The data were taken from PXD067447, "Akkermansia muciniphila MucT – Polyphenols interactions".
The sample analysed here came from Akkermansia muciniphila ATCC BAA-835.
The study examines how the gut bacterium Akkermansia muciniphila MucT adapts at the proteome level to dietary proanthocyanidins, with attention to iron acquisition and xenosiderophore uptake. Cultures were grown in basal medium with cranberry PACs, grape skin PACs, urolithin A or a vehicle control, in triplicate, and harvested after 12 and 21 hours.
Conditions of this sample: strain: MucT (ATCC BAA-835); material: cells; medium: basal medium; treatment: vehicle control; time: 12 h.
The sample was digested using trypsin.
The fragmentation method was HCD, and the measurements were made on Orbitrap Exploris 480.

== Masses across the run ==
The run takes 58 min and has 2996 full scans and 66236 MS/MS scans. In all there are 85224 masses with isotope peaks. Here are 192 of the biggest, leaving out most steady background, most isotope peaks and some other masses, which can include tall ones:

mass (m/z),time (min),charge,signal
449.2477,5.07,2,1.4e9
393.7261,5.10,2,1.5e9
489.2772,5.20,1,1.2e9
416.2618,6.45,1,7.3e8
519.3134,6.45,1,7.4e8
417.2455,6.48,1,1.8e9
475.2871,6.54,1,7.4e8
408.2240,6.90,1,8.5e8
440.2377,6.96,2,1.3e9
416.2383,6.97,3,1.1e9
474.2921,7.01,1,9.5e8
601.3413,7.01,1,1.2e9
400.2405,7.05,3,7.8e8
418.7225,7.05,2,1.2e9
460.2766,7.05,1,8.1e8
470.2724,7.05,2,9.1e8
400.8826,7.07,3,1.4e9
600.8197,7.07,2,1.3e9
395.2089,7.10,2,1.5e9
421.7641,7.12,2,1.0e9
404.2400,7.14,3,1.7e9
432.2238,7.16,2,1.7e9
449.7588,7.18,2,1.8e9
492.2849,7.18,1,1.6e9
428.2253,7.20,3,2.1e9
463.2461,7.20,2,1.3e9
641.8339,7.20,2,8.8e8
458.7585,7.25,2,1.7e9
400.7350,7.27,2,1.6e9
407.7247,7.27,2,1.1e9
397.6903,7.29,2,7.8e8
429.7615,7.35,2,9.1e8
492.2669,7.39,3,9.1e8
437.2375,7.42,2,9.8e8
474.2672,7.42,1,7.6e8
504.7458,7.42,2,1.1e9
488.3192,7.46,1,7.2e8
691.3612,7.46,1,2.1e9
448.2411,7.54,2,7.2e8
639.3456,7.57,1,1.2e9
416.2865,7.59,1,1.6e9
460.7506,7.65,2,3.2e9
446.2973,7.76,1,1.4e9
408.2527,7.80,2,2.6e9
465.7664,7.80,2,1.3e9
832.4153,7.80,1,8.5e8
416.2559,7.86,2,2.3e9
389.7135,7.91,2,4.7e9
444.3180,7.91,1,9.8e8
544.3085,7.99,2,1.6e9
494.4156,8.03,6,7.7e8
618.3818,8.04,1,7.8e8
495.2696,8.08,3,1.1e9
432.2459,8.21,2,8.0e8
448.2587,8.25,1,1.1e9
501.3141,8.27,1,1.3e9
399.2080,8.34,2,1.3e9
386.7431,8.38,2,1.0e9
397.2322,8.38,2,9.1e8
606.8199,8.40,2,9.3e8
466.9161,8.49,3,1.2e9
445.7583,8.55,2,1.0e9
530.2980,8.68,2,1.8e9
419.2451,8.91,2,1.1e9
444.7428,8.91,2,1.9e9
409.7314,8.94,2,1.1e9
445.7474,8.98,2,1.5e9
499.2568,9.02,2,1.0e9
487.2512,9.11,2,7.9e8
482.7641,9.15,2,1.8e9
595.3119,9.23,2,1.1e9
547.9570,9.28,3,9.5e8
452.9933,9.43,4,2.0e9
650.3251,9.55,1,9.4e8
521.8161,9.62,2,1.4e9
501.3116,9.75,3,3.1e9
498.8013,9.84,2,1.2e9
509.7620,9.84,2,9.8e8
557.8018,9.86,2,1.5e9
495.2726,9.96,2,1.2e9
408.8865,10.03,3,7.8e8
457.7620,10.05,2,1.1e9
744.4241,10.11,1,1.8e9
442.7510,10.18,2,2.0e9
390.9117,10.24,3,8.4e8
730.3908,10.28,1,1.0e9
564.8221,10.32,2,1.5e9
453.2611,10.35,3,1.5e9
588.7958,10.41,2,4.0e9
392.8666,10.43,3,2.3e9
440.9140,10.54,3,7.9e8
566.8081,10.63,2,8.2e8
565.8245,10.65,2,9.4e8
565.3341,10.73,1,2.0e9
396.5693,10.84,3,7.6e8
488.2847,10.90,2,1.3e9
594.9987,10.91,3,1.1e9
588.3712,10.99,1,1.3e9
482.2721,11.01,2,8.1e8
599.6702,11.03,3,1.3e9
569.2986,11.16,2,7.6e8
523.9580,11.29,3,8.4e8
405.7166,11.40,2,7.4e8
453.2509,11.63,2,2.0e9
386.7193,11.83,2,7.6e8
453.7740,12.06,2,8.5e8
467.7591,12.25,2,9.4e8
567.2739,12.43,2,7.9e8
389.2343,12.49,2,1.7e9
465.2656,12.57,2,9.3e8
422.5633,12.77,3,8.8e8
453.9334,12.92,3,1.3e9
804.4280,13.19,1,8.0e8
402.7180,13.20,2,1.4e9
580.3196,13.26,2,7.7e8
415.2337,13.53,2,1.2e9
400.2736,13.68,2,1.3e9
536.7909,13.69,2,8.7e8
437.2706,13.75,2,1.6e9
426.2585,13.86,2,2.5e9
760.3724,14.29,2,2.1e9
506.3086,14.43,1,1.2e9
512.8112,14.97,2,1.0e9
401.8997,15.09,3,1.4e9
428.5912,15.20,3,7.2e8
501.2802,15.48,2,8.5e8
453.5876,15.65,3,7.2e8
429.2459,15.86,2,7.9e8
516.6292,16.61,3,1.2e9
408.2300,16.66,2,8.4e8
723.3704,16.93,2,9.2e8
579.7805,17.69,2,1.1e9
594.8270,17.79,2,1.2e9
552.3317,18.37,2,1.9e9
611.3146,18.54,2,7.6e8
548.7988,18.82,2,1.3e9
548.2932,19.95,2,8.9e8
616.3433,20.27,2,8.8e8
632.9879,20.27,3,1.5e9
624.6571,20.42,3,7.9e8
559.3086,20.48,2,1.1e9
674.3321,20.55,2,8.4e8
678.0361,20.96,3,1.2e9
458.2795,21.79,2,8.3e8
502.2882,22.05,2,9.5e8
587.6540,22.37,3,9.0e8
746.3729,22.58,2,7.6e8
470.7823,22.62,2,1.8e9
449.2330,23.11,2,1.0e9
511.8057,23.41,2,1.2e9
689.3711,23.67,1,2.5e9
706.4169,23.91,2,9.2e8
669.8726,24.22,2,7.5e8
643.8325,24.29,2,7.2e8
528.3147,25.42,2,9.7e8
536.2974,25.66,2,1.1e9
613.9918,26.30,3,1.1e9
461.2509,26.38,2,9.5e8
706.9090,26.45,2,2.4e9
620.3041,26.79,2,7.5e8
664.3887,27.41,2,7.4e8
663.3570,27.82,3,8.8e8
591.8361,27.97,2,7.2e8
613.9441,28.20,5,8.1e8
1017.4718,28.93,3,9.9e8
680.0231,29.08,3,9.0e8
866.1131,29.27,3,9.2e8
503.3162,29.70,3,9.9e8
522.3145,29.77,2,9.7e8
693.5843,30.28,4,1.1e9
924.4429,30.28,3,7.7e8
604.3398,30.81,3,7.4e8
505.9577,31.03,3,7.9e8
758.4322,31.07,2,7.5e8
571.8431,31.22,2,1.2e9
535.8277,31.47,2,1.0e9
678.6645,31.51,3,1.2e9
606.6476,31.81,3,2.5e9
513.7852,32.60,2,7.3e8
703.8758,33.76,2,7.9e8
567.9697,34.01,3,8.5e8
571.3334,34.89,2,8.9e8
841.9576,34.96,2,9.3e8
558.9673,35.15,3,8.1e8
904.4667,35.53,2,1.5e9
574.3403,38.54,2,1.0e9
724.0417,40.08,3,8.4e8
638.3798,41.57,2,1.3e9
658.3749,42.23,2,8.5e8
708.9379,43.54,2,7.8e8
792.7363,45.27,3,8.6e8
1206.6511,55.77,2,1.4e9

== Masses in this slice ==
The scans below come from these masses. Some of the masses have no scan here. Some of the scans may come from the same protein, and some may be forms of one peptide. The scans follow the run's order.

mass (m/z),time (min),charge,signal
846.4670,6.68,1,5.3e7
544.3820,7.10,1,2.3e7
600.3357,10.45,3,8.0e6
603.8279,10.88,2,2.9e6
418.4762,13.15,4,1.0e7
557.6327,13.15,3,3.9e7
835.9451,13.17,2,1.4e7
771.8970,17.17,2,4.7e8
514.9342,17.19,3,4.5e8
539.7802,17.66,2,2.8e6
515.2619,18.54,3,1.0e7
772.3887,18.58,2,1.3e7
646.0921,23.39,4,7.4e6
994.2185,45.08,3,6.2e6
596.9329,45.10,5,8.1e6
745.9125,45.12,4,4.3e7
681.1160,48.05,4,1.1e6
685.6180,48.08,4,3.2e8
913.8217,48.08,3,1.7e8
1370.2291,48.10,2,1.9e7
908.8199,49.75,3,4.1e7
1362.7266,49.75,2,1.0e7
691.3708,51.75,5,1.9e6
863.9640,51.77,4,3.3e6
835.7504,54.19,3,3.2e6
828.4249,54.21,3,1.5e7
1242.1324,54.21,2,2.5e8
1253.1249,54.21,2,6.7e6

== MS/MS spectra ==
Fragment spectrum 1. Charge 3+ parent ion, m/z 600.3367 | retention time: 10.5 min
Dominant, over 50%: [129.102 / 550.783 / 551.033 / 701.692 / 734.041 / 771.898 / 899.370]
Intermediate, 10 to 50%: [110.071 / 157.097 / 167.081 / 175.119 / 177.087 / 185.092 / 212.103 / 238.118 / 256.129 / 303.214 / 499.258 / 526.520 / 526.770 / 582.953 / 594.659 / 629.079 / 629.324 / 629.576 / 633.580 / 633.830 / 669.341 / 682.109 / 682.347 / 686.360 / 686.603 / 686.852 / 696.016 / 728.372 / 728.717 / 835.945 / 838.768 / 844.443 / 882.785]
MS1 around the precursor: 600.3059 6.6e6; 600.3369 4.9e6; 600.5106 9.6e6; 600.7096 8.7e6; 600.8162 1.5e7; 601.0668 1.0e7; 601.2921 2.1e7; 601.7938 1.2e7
Fragment assignments: [(175.12, "y1 +R"), (238.12, "y4(2+) +NGE"), (728.37, "y7 +VGP"), (550.78, "y10(2+) +DRT"), (771.90, "y14(2+)"), (835.95, "y15(2+) +K"), (129.10, "b2(2+) +KK"), (594.66, "precursor-17(3+)")]
Possible identities:
1) KKSIELDRTVGPNGER	90%

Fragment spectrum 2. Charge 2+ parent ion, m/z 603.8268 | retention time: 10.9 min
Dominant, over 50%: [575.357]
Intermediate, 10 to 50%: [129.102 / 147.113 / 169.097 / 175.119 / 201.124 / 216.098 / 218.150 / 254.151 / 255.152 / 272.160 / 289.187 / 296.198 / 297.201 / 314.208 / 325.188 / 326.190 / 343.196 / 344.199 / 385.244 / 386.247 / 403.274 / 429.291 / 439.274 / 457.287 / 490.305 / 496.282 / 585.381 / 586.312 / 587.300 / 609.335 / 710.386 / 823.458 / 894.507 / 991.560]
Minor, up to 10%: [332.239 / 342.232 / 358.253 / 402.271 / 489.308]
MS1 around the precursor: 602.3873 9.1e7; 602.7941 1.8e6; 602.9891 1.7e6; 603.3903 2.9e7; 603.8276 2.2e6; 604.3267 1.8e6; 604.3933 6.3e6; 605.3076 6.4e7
Fragment assignments: [(147.11, "y1 +K"), (609.34, "y5"), (710.39, "y6 +T"), (823.46, "y7 +L"), (894.51, "y8 +A"), (991.56, "y9 +P"), (496.28, "y9(2+)"), (216.10, "b2 +TN"), (129.10, "y1-18")]
Possible identities:
1) TNPALTPEHVK	99%

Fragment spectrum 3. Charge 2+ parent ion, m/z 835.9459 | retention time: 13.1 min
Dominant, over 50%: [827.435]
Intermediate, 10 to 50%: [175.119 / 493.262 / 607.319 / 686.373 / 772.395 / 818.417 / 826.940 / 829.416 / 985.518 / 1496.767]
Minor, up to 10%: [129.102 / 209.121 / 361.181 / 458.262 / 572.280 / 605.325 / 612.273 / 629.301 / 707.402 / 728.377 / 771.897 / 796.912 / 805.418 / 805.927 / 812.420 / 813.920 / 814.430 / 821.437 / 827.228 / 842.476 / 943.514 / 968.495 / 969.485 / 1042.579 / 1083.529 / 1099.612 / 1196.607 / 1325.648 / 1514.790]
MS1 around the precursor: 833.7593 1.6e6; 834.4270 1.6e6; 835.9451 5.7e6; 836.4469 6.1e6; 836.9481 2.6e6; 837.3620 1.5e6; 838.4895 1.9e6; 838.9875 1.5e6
Against scan 1, the neutral mass is about 128.11 Da lighter. Shared peaks include that scan's y1, y7 and y14(2+).
Fragment assignments: [(175.12, "y1 +R"), (361.18, "y3 +GE"), (572.28, "y5 +PN"), (629.30, "y6 +G"), (728.38, "y7 +V"), (829.42, "y8 +T"), (985.52, "y9 +R"), (493.26, "y9(2+)"), (607.32, "y11(2+) +LD"), (771.90, "y14(2+) +SIE"), (458.26, "b4"), (686.37, "b6 +LD"), (842.48, "b7 +R"), (943.51, "b8 +T"), (1042.58, "b9 +V"), (1099.61, "b10 +G"), (1496.77, "b14"), (612.27, "y6-17"), (968.50, "y9-17"), (1083.53, "y10-17"), (1196.61, "y11-17"), (1325.65, "y12-17"), (826.94, "precursor-18(2+)"), (827.44, "precursor-17(2+)")]
Possible identities:
1) KSIELDRTVGPNGER	99%

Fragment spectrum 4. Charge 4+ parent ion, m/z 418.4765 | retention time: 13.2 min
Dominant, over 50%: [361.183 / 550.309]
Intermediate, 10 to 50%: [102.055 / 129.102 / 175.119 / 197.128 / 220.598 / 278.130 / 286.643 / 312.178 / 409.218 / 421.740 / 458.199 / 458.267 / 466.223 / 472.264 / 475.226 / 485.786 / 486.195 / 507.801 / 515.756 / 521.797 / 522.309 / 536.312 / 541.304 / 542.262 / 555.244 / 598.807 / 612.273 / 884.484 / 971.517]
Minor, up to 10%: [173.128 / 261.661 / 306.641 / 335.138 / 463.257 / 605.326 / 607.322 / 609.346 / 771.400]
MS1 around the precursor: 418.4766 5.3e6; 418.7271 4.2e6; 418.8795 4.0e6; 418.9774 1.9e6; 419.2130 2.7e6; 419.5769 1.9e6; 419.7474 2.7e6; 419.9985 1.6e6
Same neutral mass as scan 3, in a different charge state and at about the same time. Recurring here: scan 3's y1, y3 and y11(2+).
Fragment assignments: [(175.12, "y1 +R"), (361.18, "y3 +GE"), (475.23, "y4 +N"), (286.64, "y5(2+) +P"), (607.32, "y11(2+)"), (421.74, "b7(2+)"), (472.26, "b8(2+) +T"), (521.80, "b9(2+) +V"), (550.31, "b10(2+) +G"), (458.20, "y4-17"), (278.13, "y5-17(2+)"), (612.27, "y6-17"), (306.64, "y6-17(2+)"), (542.26, "y10-17(2+)"), (598.81, "y11-17(2+)"), (463.26, "b8-18(2+)"), (541.30, "b10-18(2+)"), (102.06, "imm E")]
Possible identities:
1) KSIELDRTVGPNGER	99%

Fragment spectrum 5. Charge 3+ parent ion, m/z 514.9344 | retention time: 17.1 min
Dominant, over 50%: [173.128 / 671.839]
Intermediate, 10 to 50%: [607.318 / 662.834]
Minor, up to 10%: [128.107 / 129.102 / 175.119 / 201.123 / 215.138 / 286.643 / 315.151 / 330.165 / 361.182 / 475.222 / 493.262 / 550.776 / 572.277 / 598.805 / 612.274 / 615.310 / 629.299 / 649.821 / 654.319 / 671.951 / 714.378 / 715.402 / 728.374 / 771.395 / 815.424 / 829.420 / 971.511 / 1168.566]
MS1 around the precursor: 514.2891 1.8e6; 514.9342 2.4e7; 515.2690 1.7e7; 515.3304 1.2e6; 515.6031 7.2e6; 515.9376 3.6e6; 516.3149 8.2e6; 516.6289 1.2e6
Relative to scan 4, the neutral mass is about 128.10 Da lighter. The peaks in common include scan 4's y1, y3, y4, y5(2+) and y11(2+).
Fragment assignments: [(175.12, "y1 +R"), (361.18, "y3 +GE"), (475.22, "y4 +N"), (572.28, "y5 +P"), (286.64, "y5(2+)"), (629.30, "y6 +G"), (315.15, "y6(2+)"), (728.37, "y7 +V"), (829.42, "y8 +T"), (493.26, "y9(2+) +R"), (550.78, "y10(2+) +D"), (607.32, "y11(2+) +L"), (671.84, "y12(2+) +E"), (201.12, "b2 +SI"), (330.17, "b3 +E"), (714.38, "b6 +LDR"), (815.42, "b7 +T"), (971.51, "b9 +VG"), (612.27, "y6-17"), (598.81, "y11-17(2+)"), (662.83, "y12-18(2+)"), (173.13, "a2")]
Possible identities:
1) SIELDRTVGPNGER	99%

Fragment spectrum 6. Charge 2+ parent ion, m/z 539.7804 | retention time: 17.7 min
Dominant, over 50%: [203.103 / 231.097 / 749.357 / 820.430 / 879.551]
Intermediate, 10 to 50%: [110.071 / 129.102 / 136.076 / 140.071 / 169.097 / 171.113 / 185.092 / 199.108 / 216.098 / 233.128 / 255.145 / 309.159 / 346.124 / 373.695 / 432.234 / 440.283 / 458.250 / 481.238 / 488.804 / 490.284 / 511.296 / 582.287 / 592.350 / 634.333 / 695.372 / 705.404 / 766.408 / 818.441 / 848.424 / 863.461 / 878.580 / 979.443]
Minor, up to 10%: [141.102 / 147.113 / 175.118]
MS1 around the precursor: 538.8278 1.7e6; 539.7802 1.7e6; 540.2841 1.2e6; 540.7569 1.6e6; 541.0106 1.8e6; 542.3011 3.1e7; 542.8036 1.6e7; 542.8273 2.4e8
Relative to scan 2, the neutral mass is about 128.09 Da lighter. Recurring here: scan 2's b2. Shifted by that mass, divided by the ion's charge: scan 2's y5 to 481.24 (y4 here), y6 to 582.29 (y5 here), y8 to 766.41 (y7 here), y9 to 863.46 (y8 here), y9(2+) to 432.23 (y8(2+) here).
Fragment assignments: [(255.15, "y2 +HV"), (481.24, "y4 +PE"), (582.29, "y5 +T"), (766.41, "y7 +AL"), (863.46, "y8 +P"), (432.23, "y8(2+)"), (216.10, "b2 +TN"), (695.37, "b7"), (110.07, "imm H")]
Possible identities:
1) TNPALTPEHV	99%

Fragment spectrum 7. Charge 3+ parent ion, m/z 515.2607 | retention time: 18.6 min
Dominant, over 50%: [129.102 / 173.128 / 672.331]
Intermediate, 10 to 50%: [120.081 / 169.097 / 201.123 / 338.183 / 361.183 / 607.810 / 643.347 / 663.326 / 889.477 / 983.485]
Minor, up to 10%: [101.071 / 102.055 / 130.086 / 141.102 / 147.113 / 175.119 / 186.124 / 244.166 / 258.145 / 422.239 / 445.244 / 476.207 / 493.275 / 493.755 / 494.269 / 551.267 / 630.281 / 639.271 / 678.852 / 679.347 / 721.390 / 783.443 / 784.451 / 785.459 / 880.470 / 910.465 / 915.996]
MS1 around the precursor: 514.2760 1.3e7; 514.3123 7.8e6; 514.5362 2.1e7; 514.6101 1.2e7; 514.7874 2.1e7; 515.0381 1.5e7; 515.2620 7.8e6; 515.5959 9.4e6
Compared with scan 5, this peptide measures about 0.98 Da heavier. The peaks in common include that scan's b2, y1 and y3. Shifted by that mass, divided by the ion's charge: scan 5's y4 to 476.21, y6 to 630.28, y9(2+) to 493.76, y10(2+) to 551.27, y11(2+) to 607.81.
Fragment assignments: [(175.12, "y1 +R"), (361.18, "y3 +GE"), (476.21, "y4 +N[+0.9840]"), (630.28, "y6 +GP"), (493.76, "y9(2+) +RTV"), (551.27, "y10(2+) +D"), (607.81, "y11(2+) +L"), (672.33, "y12(2+) +E"), (201.12, "b2 +SI"), (663.33, "y12-18(2+)"), (173.13, "a2"), (258.15, "internal TVG"), (102.06, "imm E")]
Possible identities:
1) SIELDRTVGPN[+0.9840]GER	99%

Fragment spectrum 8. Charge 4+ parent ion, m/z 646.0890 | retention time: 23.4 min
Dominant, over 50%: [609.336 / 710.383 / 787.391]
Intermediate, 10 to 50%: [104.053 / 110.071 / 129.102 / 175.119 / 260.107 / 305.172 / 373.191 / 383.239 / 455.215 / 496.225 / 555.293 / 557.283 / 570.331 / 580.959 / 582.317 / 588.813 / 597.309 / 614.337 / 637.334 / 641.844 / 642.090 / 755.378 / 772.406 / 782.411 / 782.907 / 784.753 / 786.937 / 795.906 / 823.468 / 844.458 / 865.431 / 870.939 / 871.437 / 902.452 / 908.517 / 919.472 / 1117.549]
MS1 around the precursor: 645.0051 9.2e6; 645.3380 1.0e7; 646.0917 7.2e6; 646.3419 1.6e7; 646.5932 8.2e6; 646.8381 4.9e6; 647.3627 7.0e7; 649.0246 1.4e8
Against scan 2, the neutral mass is about 1374.69 Da heavier. Recurring here: scan 2's y5, y6 and y7.
Fragment assignments: [(383.24, "y3 +HVK"), (609.34, "y5 +PE"), (305.17, "y5(2+)"), (710.38, "y6 +T"), (823.47, "y7 +L"), (786.94, "y14(2+)"), (844.46, "y15(2+) +D"), (908.52, "y16(2+) +K"), (784.75, "y20(3+)"), (588.81, "y20(4+)"), (795.91, "b13(2+)"), (129.10, "y1-18"), (455.22, "b4-17"), (496.23, "b8-18(2+)"), (787.39, "b13-17(2+)"), (870.94, "b15-18(2+)"), (871.44, "b15-17(2+)"), (641.84, "precursor-17(4+)"), (104.05, "imm M"), (110.07, "imm H"), (642.09, "precursor-17(4+) M+1")]
Possible identities:
1) QTLEYMKDPIRTNPALTPEHVK	90%

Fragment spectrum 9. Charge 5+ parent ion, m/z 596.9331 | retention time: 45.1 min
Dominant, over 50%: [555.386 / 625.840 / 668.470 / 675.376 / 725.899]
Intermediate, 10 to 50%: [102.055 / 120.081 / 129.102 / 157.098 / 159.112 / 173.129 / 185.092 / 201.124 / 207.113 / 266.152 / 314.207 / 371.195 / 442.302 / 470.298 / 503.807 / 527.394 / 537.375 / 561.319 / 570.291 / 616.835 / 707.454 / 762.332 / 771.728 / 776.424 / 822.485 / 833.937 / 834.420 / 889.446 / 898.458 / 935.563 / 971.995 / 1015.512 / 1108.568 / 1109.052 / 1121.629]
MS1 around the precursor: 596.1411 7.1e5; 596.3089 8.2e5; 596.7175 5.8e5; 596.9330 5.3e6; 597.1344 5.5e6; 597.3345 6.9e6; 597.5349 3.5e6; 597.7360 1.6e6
Fragment assignments: [(707.45, "y5"), (822.49, "y6 +D"), (935.56, "y7 +I"), (503.81, "y8(2+) +A"), (1121.63, "y9 +D"), (561.32, "y9(2+)"), (625.84, "y10(2+) +E"), (675.38, "y11(2+) +V"), (725.90, "y12(2+) +T"), (776.42, "y13(2+) +T"), (833.94, "y14(2+) +D"), (898.46, "y15(2+) +E"), (972.00, "y16(2+) +F"), (1015.51, "y17(2+) +S"), (1108.57, "y19(2+) +SV"), (771.73, "y20(3+) +P"), (442.30, "b4"), (555.39, "b5 +I"), (668.47, "b6 +I"), (129.10, "y1-18"), (616.84, "y10-18(2+)"), (889.45, "y15-18(2+)"), (537.38, "b5-18"), (527.39, "a5"), (157.10, "internal PS-28"), (173.13, "internal SI-28"), (185.09, "internal PS"), (201.12, "internal SI"), (314.21, "internal SII"), (371.20, "internal PSVS"), (102.06, "imm E"), (120.08, "imm F")]
Possible identities:
1) LKSIIIPSVSFEDTTVEDAIDYLRKK	99%

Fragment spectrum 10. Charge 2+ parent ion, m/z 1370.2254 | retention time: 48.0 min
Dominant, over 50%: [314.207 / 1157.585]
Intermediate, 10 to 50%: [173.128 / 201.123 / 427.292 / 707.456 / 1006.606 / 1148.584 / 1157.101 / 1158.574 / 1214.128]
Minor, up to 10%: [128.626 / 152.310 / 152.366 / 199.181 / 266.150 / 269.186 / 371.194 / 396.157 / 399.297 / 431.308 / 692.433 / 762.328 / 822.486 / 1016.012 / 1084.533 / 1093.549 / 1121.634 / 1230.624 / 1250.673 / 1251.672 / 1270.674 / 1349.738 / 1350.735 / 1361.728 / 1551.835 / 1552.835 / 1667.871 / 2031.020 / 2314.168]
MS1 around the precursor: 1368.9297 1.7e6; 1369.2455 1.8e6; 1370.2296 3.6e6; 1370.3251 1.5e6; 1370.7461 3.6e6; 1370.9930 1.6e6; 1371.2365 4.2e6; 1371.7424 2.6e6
Compared with scan 9, the neutral mass is about 241.19 Da lighter. Shared peaks include that scan's y5, y6 and y9.
Fragment assignments: [(431.31, "y3 +RKK"), (707.46, "y5 +YL"), (822.49, "y6 +D"), (1006.61, "y8 +AI"), (1121.63, "y9 +D"), (1250.67, "y10 +E"), (1349.74, "y11 +V"), (1551.84, "y13 +TT"), (201.12, "b2 +SI"), (314.21, "b3 +I"), (427.29, "b4 +I"), (692.43, "b7-18"), (173.13, "a2"), (399.30, "a4"), (371.19, "internal PSVS"), (1251.67, "y10 M+1"), (1350.74, "y11 M+1"), (1552.84, "y13 M+1")]
Possible identities:
1) SIIIPSVSFEDTTVEDAIDYLRKK	90%

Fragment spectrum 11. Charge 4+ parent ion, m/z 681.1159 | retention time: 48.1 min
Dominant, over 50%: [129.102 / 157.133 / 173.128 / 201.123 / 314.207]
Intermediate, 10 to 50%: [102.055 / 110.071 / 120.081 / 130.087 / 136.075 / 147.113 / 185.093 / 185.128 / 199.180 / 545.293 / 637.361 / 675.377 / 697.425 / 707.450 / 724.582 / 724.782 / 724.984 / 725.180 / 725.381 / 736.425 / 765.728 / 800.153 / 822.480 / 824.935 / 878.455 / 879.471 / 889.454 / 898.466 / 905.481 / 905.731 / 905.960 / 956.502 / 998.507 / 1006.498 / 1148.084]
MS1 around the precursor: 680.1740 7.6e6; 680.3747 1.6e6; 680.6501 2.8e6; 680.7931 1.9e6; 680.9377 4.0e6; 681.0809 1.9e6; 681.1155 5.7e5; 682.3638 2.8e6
Fragment assignments: [(147.11, "y1 +K"), (707.45, "y5"), (822.48, "y6 +D"), (675.38, "y11(2+)"), (824.94, "y14(2+) +DT[-18.0106]T"), (889.45, "y15(2+) +E"), (1006.50, "y17(2+) +SF"), (1148.08, "y20(2+) +PSV"), (765.73, "y20(3+)"), (201.12, "b2 +SI"), (314.21, "b3 +I"), (129.10, "y1-18"), (130.09, "y1-17"), (173.13, "a2"), (157.13, "internal AI-28"), (185.09, "internal PS"), (185.13, "internal AI"), (102.06, "imm E"), (120.08, "imm F"), (136.08, "imm Y")]
Possible identities:
1) SIIIPSVSFEDT[-18.0106]TVEDAIDYLRKK	15%
2) SIIIPSVSFEDTT[-18.0106]VEDAIDYLRKK	15%
3) SIIIPSVSFED[-18.0106]TTVEDAIDYLRKK	5%
4) another sequence or form	65%
Same sequence; the site is what is uncertain.

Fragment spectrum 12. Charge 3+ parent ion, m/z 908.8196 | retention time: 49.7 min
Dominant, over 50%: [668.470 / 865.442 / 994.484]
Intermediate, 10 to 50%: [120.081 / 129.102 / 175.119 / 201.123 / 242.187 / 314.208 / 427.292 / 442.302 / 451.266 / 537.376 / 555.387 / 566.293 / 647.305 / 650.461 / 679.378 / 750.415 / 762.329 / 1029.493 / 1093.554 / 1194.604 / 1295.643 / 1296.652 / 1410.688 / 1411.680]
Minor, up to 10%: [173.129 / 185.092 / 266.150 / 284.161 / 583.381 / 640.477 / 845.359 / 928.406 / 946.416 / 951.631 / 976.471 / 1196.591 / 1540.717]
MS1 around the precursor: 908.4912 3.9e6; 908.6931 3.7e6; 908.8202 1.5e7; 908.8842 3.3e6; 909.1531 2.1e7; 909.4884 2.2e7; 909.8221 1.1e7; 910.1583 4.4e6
Against scan 9, the neutral mass is about 256.19 Da lighter. Shared peaks include scan 9's b4, b5 and b6. Moved by the same mass: scan 9's y5 to 451.27 (y3 here), y6 to 566.29 (y4 here), y7 to 679.38 (y5 here), y9 to 865.44 (y7 here).
Fragment assignments: [(175.12, "y1 +R"), (451.27, "y3 +YL"), (566.29, "y4 +D"), (679.38, "y5 +I"), (750.42, "y6 +A"), (865.44, "y7 +D"), (994.48, "y8 +E"), (1093.55, "y9 +V"), (1194.60, "y10 +T"), (1295.64, "y11 +T"), (1410.69, "y12 +D"), (242.19, "b2 +LK"), (442.30, "b4 +SI"), (555.39, "b5 +I"), (668.47, "b6 +I"), (951.63, "b9 +PSV"), (976.47, "y8-18"), (537.38, "b5-18"), (650.46, "b6-18"), (640.48, "a6"), (173.13, "internal SI-28"), (185.09, "internal PS"), (201.12, "internal SI"), (266.15, "internal PSV-18"), (284.16, "internal PSV"), (314.21, "internal SII"), (427.29, "internal SIII"), (647.31, "internal PSVSFE"), (120.08, "imm F"), (1296.65, "y11 M+1"), (1411.68, "y12 M+1")]
Possible identities:
1) LKSIIIPSVSFEDTTVEDAIDYLR	99%

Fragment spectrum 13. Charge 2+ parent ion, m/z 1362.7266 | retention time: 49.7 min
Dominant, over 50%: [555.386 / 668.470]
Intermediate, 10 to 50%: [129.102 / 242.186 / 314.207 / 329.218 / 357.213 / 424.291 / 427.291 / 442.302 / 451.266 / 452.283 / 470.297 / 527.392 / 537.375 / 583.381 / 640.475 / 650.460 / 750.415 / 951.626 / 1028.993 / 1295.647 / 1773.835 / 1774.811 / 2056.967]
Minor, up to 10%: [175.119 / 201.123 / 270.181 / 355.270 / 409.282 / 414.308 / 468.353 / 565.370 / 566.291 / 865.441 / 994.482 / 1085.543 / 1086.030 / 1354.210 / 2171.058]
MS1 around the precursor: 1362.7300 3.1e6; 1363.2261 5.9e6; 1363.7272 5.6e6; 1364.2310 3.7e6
Same neutral mass as scan 12, at another charge and at about the same time. Recurring here: that scan's b9, y1, y3, y4, y6, y7, y8 and y11.
Fragment assignments: [(175.12, "y1 +R"), (451.27, "y3 +YL"), (566.29, "y4 +D"), (750.42, "y6 +AI"), (865.44, "y7 +D"), (994.48, "y8 +E"), (1295.65, "y11 +TTV"), (2056.97, "y18"), (1028.99, "y18(2+)"), (242.19, "b2 +LK"), (329.22, "b3 +S"), (442.30, "b4 +I"), (555.39, "b5 +I"), (668.47, "b6 +I"), (951.63, "b9 +PSV"), (424.29, "b4-18"), (537.38, "b5-18"), (650.46, "b6-18"), (414.31, "a4"), (527.39, "a5"), (640.48, "a6"), (1354.21, "precursor-17(2+)"), (201.12, "internal SI"), (314.21, "internal SII"), (427.29, "internal SIII")]
Possible identities:
1) LKSIIIPSVSFEDTTVEDAIDYLR	99%

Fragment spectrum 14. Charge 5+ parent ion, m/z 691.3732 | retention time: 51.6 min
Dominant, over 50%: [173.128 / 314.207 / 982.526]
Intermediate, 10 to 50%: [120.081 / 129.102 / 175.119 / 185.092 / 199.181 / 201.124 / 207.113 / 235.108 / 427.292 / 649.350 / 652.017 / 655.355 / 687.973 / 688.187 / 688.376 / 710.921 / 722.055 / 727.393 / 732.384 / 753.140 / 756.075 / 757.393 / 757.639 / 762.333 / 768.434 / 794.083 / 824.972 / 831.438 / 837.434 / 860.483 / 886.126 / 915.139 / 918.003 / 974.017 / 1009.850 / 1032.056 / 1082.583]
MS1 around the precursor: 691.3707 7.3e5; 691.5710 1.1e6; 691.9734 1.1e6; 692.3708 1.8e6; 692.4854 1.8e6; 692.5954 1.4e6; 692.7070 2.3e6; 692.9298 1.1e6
Relative to scan 10, the neutral mass is about 713.39 Da heavier. Recurring here: that scan's b2, b3 and b4.
Fragment assignments: [(175.12, "y1 +R"), (732.38, "y6"), (860.48, "y7 +K"), (710.92, "y11(2+)"), (768.43, "y12(2+) +D"), (824.97, "y13(2+) +I"), (918.00, "y15(2+) +DA"), (982.53, "y16(2+) +E"), (655.36, "y16(3+)"), (1032.06, "y17(2+) +V"), (688.38, "y17(3+)"), (1082.58, "y18(2+) +T"), (722.06, "y18(3+)"), (794.08, "y20(3+) +DT"), (886.13, "y22(3+) +FE"), (915.14, "y23(3+) +S"), (201.12, "b2 +SI"), (314.21, "b3 +I"), (427.29, "b4 +I"), (974.02, "y16-17(2+)"), (173.13, "a2"), (185.09, "internal PS"), (207.11, "internal SF-28"), (235.11, "internal SF"), (120.08, "imm F")]
Possible identities:
1) SIIIPSVSFEDTTVEDAIDYLRKKSIELDR	99%

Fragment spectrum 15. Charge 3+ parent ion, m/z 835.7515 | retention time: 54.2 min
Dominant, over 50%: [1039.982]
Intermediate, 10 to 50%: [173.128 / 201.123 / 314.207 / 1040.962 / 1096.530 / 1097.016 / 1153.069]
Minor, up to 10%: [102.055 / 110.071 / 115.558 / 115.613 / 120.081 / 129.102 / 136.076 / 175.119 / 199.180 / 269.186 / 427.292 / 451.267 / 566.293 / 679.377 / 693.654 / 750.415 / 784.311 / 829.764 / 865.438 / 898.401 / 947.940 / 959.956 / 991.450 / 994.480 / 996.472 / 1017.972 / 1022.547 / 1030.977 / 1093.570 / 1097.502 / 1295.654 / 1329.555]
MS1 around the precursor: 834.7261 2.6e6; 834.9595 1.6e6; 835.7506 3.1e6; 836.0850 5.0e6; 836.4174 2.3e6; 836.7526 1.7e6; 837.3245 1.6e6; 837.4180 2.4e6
Against scan 12, the neutral mass is about 219.20 Da lighter. Shared peaks include that scan's y1, y3, y4, y5, y6, y7, y8 and y11.
Fragment assignments: [(175.12, "y1 +R"), (451.27, "y3 +YL"), (566.29, "y4 +D"), (679.38, "y5 +I"), (750.42, "y6 +A"), (865.44, "y7 +D"), (994.48, "y8 +E"), (1295.65, "y11 +TTV"), (898.40, "y15(2+)"), (947.94, "y16(2+) +V"), (991.45, "y17(2+) +S"), (1039.98, "y18(2+) +P"), (1096.53, "y19(2+) +I"), (1153.07, "y20(2+) +I"), (201.12, "b2 +SI"), (314.21, "b3 +I"), (427.29, "b4 +I"), (1030.98, "y18-18(2+)"), (173.13, "a2"), (102.06, "imm E"), (120.08, "imm F"), (136.08, "imm Y")]
Possible identities:
1) SIIIPSVSFEDTTVEDAIDYLR plus a sodium ion in place of a proton (+21.982 Da), site not determined	90%

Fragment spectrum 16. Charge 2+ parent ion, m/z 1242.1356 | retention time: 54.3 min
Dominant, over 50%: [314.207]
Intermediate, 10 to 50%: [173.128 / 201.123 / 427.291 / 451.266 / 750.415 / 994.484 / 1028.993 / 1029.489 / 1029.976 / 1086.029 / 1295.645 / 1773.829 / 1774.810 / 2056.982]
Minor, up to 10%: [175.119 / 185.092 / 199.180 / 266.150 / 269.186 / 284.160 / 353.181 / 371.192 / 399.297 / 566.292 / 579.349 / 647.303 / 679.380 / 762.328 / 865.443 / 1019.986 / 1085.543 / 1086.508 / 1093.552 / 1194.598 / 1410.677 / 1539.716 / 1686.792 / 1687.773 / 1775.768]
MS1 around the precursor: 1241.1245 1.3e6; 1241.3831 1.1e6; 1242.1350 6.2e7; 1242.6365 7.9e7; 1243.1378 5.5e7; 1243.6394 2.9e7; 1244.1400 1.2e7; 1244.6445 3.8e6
Compared with scan 15, this peptide measures about 21.98 Da lighter. Recurring here: that scan's y1, y3, y4, y5, y6, y7, y8 and y11. Moved by the same mass, divided by the ion's charge: scan 15's y18(2+) to 1028.99.
Fragment assignments: [(175.12, "y1 +R"), (451.27, "y3 +YL"), (566.29, "y4 +D"), (679.38, "y5 +I"), (750.42, "y6 +A"), (865.44, "y7 +D"), (994.48, "y8 +E"), (1093.55, "y9 +V"), (1194.60, "y10 +T"), (1295.65, "y11 +T"), (1410.68, "y12 +D"), (1539.72, "y13 +E"), (1686.79, "y14 +F"), (1773.83, "y15 +S"), (2056.98, "y18 +PSV"), (1028.99, "y18(2+)"), (201.12, "b2 +SI"), (314.21, "b3 +I"), (427.29, "b4 +I"), (1019.99, "y18-18(2+)"), (173.13, "a2"), (399.30, "a4"), (185.09, "internal PS"), (266.15, "internal PSV-18"), (284.16, "internal PSV"), (371.19, "internal PSVS"), (647.30, "internal PSVSFE"), (1029.49, "y18(2+) M+1")]
Possible identities:
1) SIIIPSVSFEDTTVEDAIDYLR	99%

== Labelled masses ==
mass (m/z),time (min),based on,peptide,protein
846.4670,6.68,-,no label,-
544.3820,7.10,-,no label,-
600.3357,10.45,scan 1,KKSIELDRTVGPNGER,Type II and III secretion system protein (B2UR39)
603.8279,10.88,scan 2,TNPALTPEHVK,Type II and III secretion system protein (B2UR39)
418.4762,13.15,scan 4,KSIELDRTVGPNGER,Type II and III secretion system protein (B2UR39)
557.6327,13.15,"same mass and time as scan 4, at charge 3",KSIELDRTVGPNGER,Type II and III secretion system protein (B2UR39)
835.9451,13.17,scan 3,KSIELDRTVGPNGER,Type II and III secretion system protein (B2UR39)
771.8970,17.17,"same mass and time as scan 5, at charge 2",SIELDRTVGPNGER,Type II and III secretion system protein (B2UR39)
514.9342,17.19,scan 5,SIELDRTVGPNGER,Type II and III secretion system protein (B2UR39)
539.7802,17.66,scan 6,TNPALTPEHV,Type II and III secretion system protein (B2UR39)
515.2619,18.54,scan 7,SIELDRTVGPN[+0.9840]GER,Type II and III secretion system protein (B2UR39)
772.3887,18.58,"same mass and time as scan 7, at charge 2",SIELDRTVGPN[+0.9840]GER,Type II and III secretion system protein (B2UR39)
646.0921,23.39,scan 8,QTLEYMKDPIRTNPALTPEHVK,Type II and III secretion system protein (B2UR39)
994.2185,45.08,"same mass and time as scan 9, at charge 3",LKSIIIPSVSFEDTTVEDAIDYLRKK,Type II and III secretion system protein (B2UR39)
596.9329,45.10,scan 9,LKSIIIPSVSFEDTTVEDAIDYLRKK,Type II and III secretion system protein (B2UR39)
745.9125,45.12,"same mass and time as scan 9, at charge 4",LKSIIIPSVSFEDTTVEDAIDYLRKK,Type II and III secretion system protein (B2UR39)
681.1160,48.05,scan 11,SIIIPSVSFEDT[-18.0106]TVEDAIDYLRKK (only a guess),"Type II and III secretion system protein (B2UR39), if the peptide is right"
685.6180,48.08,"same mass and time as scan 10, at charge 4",SIIIPSVSFEDTTVEDAIDYLRKK,Type II and III secretion system protein (B2UR39)
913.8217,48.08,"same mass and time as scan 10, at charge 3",SIIIPSVSFEDTTVEDAIDYLRKK,Type II and III secretion system protein (B2UR39)
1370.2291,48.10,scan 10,SIIIPSVSFEDTTVEDAIDYLRKK,Type II and III secretion system protein (B2UR39)
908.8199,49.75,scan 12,LKSIIIPSVSFEDTTVEDAIDYLR,Type II and III secretion system protein (B2UR39)
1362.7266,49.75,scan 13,LKSIIIPSVSFEDTTVEDAIDYLR,Type II and III secretion system protein (B2UR39)
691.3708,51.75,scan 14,SIIIPSVSFEDTTVEDAIDYLRKKSIELDR,Type II and III secretion system protein (B2UR39)
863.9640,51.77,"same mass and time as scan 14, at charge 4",SIIIPSVSFEDTTVEDAIDYLRKKSIELDR,Type II and III secretion system protein (B2UR39)
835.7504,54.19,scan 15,"SIIIPSVSFEDTTVEDAIDYLR and a sodium ion in place of a proton (+21.982 Da), position not fixed by the fragments",Type II and III secretion system protein (B2UR39)
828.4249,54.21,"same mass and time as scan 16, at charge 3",SIIIPSVSFEDTTVEDAIDYLR,Type II and III secretion system protein (B2UR39)
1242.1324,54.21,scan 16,SIIIPSVSFEDTTVEDAIDYLR,Type II and III secretion system protein (B2UR39)
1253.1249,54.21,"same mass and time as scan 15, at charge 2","SIIIPSVSFEDTTVEDAIDYLR plus a sodium ion in place of a proton (+21.982 Da), site not determined",Type II and III secretion system protein (B2UR39)

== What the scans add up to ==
- Scans 1, 2, 3, 4, 5, 6, 7, 8, 9, 10, 12, 13, 14, 15 and 16: 11 peptides of Type II and III secretion system protein (Amuc_1098, B2UR39). These scans cover residues 158-179 and 287-326 of its 907 residues. Scan 11 may belong here too.